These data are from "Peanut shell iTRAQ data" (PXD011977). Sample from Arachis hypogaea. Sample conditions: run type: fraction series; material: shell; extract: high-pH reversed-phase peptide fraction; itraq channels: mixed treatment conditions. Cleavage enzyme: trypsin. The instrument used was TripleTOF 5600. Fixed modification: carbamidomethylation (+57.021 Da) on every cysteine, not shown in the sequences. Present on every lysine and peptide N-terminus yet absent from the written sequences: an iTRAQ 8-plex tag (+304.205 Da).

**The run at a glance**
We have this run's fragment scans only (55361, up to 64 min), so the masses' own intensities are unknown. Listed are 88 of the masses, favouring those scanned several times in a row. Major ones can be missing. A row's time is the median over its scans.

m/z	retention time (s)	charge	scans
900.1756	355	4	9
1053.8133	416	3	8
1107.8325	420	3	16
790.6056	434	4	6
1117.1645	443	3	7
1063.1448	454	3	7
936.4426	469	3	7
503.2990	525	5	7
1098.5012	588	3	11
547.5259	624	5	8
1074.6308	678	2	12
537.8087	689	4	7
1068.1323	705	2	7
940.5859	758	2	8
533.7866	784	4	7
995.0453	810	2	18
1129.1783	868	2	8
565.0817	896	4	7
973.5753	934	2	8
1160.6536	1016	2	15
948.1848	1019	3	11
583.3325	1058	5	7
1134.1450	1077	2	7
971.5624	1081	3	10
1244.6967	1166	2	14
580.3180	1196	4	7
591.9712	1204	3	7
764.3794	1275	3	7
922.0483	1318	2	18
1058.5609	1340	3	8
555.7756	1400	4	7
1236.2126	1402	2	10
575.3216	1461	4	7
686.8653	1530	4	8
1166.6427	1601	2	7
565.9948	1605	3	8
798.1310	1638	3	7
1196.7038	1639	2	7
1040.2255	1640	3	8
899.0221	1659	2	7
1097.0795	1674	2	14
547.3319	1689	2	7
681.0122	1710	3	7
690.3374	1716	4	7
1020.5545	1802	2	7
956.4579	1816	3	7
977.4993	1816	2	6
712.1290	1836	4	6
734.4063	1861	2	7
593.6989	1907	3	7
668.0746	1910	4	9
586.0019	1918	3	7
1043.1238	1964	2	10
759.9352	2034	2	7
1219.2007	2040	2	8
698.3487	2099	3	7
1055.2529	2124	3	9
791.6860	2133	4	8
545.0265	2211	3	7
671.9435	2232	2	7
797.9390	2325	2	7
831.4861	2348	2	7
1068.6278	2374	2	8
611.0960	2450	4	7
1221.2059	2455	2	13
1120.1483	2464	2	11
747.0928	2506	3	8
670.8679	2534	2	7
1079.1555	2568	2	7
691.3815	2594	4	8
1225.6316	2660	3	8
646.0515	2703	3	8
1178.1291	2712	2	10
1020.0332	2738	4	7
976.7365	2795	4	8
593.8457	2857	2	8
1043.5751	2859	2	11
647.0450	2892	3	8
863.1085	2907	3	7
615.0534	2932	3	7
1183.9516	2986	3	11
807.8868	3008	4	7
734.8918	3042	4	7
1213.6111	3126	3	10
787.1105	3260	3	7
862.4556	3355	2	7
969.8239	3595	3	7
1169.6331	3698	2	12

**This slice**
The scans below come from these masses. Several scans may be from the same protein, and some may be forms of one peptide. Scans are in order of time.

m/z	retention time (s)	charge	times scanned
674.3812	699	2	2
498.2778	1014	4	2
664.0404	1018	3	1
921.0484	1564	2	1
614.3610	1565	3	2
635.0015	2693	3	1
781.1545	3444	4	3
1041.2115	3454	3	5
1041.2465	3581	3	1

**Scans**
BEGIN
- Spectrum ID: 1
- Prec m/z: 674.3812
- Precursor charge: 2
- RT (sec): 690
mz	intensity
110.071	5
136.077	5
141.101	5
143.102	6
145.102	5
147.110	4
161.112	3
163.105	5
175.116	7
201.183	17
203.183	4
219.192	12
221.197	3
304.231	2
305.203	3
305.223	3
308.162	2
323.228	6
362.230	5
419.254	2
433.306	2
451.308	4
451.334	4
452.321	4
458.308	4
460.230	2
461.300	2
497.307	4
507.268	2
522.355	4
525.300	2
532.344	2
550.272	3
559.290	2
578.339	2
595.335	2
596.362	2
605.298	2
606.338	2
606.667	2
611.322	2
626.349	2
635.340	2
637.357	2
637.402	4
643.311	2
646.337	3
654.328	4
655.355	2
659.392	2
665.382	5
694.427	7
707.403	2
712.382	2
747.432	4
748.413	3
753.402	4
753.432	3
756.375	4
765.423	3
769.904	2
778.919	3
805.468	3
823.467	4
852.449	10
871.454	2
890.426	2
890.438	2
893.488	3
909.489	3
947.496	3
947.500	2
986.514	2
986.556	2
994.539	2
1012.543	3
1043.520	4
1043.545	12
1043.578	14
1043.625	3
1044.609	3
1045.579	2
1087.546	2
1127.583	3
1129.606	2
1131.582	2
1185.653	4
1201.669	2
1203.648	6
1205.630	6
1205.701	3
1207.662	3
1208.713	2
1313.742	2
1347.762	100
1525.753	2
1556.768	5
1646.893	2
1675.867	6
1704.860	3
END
Peak labels: {"y1+": 175.116, "y4+": 458.308, "y6+": 694.427, "y7+": 823.467, "y8+": 986.556, "b1+": 362.230, "b2+": 525.300, "b3+": 654.328, "b4+": 753.402, "b6+": 947.496, "y5-NH3+": 578.339, "y7-H2O+": 805.468, "a2+": 497.307, "a3+": 626.349, "precursor-H2O++": 665.382, "precursor+": 1347.762, "imm(H)": 110.071, "imm(Y)": 136.077}
Candidates, best first:
1) GYEVHGLIR (prob. 0.90)

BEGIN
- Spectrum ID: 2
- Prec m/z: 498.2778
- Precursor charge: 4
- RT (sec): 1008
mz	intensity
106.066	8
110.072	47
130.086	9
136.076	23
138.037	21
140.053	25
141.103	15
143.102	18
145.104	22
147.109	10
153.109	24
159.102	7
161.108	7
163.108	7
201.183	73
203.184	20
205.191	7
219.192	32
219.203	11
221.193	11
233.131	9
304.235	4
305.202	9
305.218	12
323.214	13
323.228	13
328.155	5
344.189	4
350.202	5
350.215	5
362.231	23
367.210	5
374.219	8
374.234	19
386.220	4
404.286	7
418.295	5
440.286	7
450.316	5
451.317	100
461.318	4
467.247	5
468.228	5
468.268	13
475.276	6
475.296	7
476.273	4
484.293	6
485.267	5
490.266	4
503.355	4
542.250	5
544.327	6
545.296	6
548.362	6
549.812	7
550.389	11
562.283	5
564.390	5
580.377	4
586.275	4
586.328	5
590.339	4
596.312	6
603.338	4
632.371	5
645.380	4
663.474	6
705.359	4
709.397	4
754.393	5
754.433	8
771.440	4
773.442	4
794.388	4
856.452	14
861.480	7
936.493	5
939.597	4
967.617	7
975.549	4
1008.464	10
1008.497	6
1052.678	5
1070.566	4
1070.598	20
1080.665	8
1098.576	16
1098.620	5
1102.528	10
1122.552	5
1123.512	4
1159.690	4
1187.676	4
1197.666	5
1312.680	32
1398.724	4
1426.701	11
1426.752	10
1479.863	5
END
Peak labels: {"y1+": 451.317, "y2+": 564.390, "b1+": 468.268, "b3+": 771.440, "b3++": 386.220, "b5++": 485.267, "b6+": 1098.576, "b7+": 1197.666, "b8+": 1312.680, "b9+": 1426.752, "b3-NH3+": 754.433, "b5-H2O++": 476.273, "b9-NH3++": 705.359, "a1+": 440.286, "a9+": 1398.724, "imm(Y)": 136.076}
Candidates, best first:
1) YFRPTEVDNLK (prob. 0.99)

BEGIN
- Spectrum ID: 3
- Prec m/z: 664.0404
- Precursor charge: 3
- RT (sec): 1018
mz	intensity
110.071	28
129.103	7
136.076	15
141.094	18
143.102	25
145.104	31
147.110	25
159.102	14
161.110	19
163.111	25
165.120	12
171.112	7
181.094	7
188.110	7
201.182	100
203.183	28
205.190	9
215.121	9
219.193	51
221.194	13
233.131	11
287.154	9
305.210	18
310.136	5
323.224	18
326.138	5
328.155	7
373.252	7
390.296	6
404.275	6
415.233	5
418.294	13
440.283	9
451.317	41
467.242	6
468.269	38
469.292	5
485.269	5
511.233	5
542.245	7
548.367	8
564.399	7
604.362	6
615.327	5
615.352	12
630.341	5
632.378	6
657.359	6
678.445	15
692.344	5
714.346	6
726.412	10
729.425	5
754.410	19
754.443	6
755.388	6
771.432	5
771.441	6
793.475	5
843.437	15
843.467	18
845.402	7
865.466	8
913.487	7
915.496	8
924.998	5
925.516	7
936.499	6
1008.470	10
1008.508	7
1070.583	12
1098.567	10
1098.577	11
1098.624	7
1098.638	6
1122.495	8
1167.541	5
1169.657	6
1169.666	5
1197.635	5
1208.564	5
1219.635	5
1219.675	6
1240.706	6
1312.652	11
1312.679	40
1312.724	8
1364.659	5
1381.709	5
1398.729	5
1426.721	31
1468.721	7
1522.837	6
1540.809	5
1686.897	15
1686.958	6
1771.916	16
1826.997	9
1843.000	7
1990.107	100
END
Same neutral mass as scan 2, at another charge and at about the same time. Recurring here: that scan's b1+, b3+, b5++, b6+, b8+, b9+, y1+ and y2+.
Peak labels: {"y1+": 451.317, "y2+": 564.399, "y3+": 678.445, "y4+": 793.475, "y8+": 1219.675, "y10+": 1522.837, "b1+": 468.269, "b2+": 615.352, "b3+": 771.441, "b5++": 485.269, "b6+": 1098.577, "b7+": 1197.635, "b8+": 1312.679, "b9+": 1426.721, "b3-NH3+": 754.410, "a1+": 440.283, "a6+": 1070.583, "a7+": 1169.657, "a9+": 1398.729, "precursor+": 1990.107, "internal-PTEVD": 542.245, "imm(Y)": 136.076, "intact tag": 305.210}
Candidates, best first:
1) YFRPTEVDNLK (prob. 0.99)

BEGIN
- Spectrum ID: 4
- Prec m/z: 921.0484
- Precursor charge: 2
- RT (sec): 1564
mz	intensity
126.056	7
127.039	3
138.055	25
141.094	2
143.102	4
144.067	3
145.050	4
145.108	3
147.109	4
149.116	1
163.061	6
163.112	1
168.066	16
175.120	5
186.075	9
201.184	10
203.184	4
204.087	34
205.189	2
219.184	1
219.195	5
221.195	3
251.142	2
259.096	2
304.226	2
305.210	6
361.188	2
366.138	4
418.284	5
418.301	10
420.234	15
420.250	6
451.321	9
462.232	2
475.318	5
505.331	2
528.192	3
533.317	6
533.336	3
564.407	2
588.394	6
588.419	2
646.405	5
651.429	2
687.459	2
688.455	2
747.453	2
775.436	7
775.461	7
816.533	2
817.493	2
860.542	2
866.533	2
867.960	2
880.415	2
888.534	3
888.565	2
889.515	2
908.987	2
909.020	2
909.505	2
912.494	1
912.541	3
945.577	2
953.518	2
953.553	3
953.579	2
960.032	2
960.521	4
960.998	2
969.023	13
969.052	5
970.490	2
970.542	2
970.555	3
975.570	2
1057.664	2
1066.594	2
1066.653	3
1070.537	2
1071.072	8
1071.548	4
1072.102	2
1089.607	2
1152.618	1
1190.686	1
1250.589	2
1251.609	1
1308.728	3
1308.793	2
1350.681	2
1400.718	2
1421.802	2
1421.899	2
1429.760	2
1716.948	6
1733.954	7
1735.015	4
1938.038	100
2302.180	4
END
Peak labels: {"y1+": 451.321, "y2+": 564.407, "y3+": 651.429, "y5+": 866.533, "y6+": 953.553, "y7+": 1066.653, "y9+": 1308.793, "b1+": 420.234, "b2+": 533.317, "b3+": 646.405, "b4+": 775.461, "b5+": 888.534, "b6+": 975.570, "b7+": 1089.607, "a2+": 505.331, "a4+": 747.453, "a5+": 860.542, "precursor-NH3++": 912.541}
Candidates, best first:
1) DILEISNTSLK (prob. 0.90)

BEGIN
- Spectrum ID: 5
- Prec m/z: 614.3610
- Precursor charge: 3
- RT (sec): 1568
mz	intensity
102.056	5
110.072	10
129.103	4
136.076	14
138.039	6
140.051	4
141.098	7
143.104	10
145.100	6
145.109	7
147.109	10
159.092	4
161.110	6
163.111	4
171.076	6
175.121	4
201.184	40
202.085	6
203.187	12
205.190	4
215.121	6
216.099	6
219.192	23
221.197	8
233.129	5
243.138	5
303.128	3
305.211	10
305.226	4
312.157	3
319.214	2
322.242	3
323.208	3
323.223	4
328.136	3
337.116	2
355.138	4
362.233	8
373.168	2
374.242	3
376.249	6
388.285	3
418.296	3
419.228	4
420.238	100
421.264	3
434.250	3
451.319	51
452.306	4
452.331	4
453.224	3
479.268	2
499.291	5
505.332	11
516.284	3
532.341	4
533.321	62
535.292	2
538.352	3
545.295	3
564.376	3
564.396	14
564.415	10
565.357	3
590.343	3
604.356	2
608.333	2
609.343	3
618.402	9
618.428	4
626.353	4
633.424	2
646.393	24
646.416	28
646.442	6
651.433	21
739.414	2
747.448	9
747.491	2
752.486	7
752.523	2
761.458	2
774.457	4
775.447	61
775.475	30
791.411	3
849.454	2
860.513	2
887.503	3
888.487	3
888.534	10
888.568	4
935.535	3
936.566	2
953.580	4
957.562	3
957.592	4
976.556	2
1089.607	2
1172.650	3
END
Same neutral mass as scan 4, in a different charge state and at about the same time. The peaks in common include scan 4's b2+, b3+, b4+, b5+, b7+, y1+, y2+ and y3+.
Peak labels: {"y1+": 451.319, "y2+": 564.396, "y3+": 651.433, "y4+": 752.486, "b1+": 420.238, "b2+": 533.321, "b3+": 646.416, "b4+": 775.447, "b5+": 888.534, "b7+": 1089.607, "y3-H2O+": 633.424, "y6-H2O+": 935.535, "b6-H2O+": 957.562, "b8-H2O+": 1172.650, "a2+": 505.332, "a3+": 618.402, "internal-NT": 216.099, "internal-SNT": 303.128, "imm(E)": 102.056, "intact tag": 305.211}
Candidates, best first:
1) DILEISNTSLK (prob. 0.99)

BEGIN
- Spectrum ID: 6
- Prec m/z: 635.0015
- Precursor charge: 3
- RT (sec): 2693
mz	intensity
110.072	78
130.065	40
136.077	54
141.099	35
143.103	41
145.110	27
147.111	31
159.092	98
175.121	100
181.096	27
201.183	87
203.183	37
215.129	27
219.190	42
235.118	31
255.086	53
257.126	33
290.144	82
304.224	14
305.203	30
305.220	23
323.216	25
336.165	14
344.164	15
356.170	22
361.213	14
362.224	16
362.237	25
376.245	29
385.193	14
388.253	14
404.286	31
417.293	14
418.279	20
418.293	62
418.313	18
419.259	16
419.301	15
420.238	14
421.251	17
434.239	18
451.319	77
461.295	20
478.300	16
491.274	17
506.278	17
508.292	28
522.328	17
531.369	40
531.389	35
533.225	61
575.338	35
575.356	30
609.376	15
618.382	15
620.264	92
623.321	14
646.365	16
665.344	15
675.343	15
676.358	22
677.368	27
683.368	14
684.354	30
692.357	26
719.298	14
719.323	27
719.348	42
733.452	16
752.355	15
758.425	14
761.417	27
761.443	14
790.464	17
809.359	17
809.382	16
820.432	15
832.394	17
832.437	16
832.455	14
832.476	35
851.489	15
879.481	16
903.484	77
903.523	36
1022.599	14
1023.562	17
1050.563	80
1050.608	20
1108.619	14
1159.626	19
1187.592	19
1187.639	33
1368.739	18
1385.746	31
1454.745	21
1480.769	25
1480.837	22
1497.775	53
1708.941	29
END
Peak labels: nothing assigned
Candidates, best first: no reliable match

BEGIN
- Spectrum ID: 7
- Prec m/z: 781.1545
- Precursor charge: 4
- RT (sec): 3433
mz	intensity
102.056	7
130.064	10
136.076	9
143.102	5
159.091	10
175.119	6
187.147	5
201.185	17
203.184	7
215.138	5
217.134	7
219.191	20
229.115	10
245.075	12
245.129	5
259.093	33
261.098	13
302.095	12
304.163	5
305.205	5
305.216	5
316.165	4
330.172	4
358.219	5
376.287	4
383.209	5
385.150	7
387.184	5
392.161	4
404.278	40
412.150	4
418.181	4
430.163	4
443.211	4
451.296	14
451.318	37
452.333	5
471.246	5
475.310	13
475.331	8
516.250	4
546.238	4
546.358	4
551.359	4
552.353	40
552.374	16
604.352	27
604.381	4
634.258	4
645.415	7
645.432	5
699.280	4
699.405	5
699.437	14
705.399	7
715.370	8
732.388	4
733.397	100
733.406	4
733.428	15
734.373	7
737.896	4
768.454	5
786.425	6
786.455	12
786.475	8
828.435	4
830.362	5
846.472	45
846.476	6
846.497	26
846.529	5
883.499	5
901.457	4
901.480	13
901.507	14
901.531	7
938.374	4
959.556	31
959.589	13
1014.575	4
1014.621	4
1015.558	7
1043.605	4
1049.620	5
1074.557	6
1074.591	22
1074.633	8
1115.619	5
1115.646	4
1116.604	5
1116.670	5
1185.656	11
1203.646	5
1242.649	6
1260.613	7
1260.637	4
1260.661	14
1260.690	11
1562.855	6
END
Peak labels: {"y1+": 451.318, "y2+": 552.374, "y3+": 699.437, "y4+": 786.475, "y5+": 901.507, "y6+": 1014.575, "y7+": 1115.619, "b1+": 404.278, "b2+": 475.310, "b3+": 604.352, "b4+": 733.406, "b5+": 846.497, "b6+": 959.556, "b7+": 1074.591, "b8+": 1203.646, "b9+": 1260.661, "y4-H2O+": 768.454, "y5-H2O+": 883.499, "b9-H2O+": 1242.649, "a1+": 376.287, "internal-DEG": 302.095, "internal-GLTD": 387.184, "internal-AEEI": 443.211, "internal-EILD": 471.246, "imm(E)": 102.056, "imm(W)": 159.091}
Candidates, best first:
1) VAEEILDEGLTDGSSWTLDSFTK (prob. 0.99)

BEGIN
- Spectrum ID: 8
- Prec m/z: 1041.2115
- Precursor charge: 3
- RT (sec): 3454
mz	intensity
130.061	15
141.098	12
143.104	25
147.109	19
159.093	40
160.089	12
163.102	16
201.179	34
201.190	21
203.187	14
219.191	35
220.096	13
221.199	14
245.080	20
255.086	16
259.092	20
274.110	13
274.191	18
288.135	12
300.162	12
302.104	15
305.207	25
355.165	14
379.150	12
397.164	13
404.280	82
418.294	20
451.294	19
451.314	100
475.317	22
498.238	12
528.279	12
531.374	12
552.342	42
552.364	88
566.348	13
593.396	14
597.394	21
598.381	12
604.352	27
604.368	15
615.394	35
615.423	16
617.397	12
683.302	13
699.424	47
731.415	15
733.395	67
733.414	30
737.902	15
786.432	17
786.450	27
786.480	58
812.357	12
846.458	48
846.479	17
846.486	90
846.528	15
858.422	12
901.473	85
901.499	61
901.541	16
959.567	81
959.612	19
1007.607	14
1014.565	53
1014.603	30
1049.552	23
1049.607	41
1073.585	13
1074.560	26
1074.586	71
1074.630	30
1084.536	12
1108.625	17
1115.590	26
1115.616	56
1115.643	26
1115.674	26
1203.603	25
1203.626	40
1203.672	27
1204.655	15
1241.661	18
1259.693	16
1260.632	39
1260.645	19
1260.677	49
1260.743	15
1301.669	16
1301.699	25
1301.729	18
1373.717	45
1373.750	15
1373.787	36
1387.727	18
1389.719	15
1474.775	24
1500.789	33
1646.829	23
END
The same neutral mass as scan 7, in a different charge state and at about the same time. Recurring here: that scan's b9+, y1+, y2+, y3+, y4+, y5+, y6+ and y7+.
Peak labels: {"y1+": 451.314, "y2+": 552.364, "y3+": 699.424, "y4+": 786.480, "y5+": 901.499, "y6+": 1014.565, "y7+": 1115.616, "y8+": 1301.699, "b1+": 404.280, "b2+": 475.317, "b3+": 604.368, "b4+": 733.395, "b5+": 846.486, "b6+": 959.567, "b7+": 1074.586, "b8+": 1203.626, "b9+": 1260.677, "b10+": 1373.750, "b11+": 1474.775, "b13+": 1646.829, "imm(W)": 159.093}
Candidates, best first:
1) VAEEILDEGLTDGSSWTLDSFTK (prob. 0.99)

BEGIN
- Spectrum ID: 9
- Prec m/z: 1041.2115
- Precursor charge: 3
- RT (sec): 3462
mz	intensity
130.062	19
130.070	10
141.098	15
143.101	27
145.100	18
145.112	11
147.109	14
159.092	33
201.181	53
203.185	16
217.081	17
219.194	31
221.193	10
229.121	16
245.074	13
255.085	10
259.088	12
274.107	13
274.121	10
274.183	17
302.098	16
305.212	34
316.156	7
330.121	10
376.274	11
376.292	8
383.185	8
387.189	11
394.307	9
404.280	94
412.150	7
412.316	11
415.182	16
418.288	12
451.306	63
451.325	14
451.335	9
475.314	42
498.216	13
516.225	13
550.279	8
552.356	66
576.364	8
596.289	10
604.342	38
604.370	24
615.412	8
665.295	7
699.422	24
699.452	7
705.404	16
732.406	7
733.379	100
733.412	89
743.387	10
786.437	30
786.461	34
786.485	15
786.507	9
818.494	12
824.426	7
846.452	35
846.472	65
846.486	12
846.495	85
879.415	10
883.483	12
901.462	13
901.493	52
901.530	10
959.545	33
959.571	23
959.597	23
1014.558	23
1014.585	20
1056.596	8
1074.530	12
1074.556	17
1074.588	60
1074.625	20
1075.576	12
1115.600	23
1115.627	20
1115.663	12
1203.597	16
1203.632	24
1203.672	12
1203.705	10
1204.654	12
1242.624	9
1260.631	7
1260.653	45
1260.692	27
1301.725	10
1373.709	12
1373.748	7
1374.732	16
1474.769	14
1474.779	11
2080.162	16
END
Same precursor as scan 8 and at about the same time. The peaks in common include that scan's b11+, y1+, y2+, y3+, y5+, y6+, y7+ and y8+.
Peak labels: {"y1+": 451.325, "y2+": 552.356, "y3+": 699.422, "y4+": 786.461, "y5+": 901.493, "y6+": 1014.585, "y7+": 1115.627, "y8+": 1301.725, "y12++": 824.426, "b1+": 404.280, "b2+": 475.314, "b3+": 604.370, "b4+": 733.412, "b5+": 846.486, "b6+": 959.571, "b7+": 1074.588, "b8+": 1203.632, "b9+": 1260.653, "b10+": 1373.748, "b11+": 1474.779, "y5-H2O+": 883.483, "b7-H2O+": 1056.596, "a1+": 376.292, "a3+": 576.364, "a4+": 705.404, "a5+": 818.494, "internal-DEG": 302.098, "internal-GLTD": 387.189, "internal-LDEG": 415.182, "imm(W)": 159.092, "intact tag": 305.212}
Candidates, best first:
1) VAEEILDEGLTDGSSWTLDSFTK (prob. 0.99)

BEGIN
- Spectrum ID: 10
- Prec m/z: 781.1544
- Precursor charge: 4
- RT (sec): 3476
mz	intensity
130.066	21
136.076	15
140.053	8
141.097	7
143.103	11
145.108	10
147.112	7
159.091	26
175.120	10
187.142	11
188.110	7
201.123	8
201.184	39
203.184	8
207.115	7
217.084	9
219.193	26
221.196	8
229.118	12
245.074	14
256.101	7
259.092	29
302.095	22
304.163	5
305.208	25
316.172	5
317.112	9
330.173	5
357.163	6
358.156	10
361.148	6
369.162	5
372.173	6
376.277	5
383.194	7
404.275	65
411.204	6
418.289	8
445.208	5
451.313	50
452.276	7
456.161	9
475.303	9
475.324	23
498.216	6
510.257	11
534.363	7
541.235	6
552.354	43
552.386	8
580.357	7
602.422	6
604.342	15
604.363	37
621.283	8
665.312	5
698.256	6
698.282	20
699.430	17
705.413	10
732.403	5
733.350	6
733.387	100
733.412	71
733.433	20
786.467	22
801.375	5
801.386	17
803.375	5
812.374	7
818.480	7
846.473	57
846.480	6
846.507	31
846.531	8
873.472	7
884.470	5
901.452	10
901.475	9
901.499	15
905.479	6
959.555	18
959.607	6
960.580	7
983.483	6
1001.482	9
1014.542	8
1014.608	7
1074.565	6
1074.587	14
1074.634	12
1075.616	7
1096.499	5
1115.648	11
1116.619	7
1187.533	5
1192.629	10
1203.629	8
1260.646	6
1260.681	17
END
The same precursor as scan 7. The peaks in common include scan 7's b6+, b7+, b8+, b9+, y1+, y3+, y4+ and y5+.
Peak labels: {"y1+": 451.313, "y2+": 552.354, "y3+": 699.430, "y4+": 786.467, "y5+": 901.499, "b1+": 404.275, "b2+": 475.324, "b3+": 604.363, "b4+": 733.412, "b5+": 846.480, "b6+": 959.555, "b7+": 1074.587, "b8+": 1203.629, "b9+": 1260.646, "y2-H2O+": 534.363, "y5-NH3+": 884.470, "a1+": 376.277, "a5+": 818.480, "internal-DEG": 302.095, "internal-LDE": 358.156, "internal-SSW": 361.148, "internal-EEI": 372.173, "imm(W)": 159.091, "intact tag": 305.208}
Candidates, best first:
1) VAEEILDEGLTDGSSWTLDSFTK (prob. 0.99)

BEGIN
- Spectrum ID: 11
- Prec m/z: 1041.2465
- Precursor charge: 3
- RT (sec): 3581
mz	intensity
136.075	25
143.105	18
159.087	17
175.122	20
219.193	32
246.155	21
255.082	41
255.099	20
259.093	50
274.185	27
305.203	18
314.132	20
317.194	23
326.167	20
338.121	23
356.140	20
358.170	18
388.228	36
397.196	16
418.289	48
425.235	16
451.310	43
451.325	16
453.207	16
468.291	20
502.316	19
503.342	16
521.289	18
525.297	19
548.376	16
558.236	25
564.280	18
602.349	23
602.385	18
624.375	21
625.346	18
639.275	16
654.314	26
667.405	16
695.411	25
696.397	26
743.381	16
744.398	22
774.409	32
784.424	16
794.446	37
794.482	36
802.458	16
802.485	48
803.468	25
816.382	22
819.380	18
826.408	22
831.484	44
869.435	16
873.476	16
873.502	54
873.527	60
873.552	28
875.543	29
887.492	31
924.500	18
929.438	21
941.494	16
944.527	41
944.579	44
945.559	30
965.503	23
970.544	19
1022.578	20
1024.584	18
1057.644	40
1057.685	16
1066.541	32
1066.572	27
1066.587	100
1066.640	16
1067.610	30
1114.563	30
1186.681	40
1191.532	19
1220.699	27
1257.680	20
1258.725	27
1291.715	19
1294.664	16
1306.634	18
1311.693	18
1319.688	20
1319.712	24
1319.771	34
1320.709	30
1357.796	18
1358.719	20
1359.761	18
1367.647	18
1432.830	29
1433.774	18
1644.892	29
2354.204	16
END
Peak labels: {"y1+": 175.122, "y2+": 246.155, "y3+": 317.194, "y4+": 388.228, "y8+": 802.485, "y9+": 873.527, "y11+": 1057.644, "y12+": 1186.681, "b2+": 525.297, "b3+": 624.375, "b4+": 695.411, "b5+": 794.482, "b8+": 1066.587, "b11+": 1319.712, "b12+": 1432.830, "b14-H2O+": 1644.892, "imm(Y)": 136.075, "b11+ isotope": 1320.709}
Candidates, best first:
1) YGVAVGNTPGVLTETTAELAASLTLAAAR (prob. 0.99)

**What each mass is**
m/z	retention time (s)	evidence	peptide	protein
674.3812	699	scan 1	GYEVHGLIR	GDP-mannose 4,6-dehydratase (A0A444WR57)
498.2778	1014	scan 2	YFRPTEVDNLK	GDP-mannose 4,6-dehydratase (A0A444WR57)
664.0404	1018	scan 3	YFRPTEVDNLK	GDP-mannose 4,6-dehydratase (A0A444WR57)
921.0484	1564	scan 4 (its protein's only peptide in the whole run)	DILEISNTSLK	Phosphotransferase (A0A445DXW4) (rests on one peptide)
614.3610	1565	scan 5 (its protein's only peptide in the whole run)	DILEISNTSLK	Phosphotransferase (A0A445DXW4) (rests on one peptide)
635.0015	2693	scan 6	unknown	-
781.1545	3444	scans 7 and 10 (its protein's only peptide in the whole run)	VAEEILDEGLTDGSSWTLDSFTK	Amidohydrolase-related domain-containing protein (A0A445E738) (rests on one peptide)
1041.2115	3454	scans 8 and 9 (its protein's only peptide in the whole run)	VAEEILDEGLTDGSSWTLDSFTK	Amidohydrolase-related domain-containing protein (A0A445E738) (rests on one peptide)
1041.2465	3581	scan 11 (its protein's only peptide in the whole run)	YGVAVGNTPGVLTETTAELAASLTLAAAR	glycerate dehydrogenase (A0A6B9VGE8) (rests on one peptide)

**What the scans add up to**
- Scans 1, 2 and 3: 2 peptides of GDP-mannose 4,6-dehydratase (Ahy_Scaffold1g106663, A0A444WR57). These scans cover residues 44-52 and 305-315 of its 366 residues.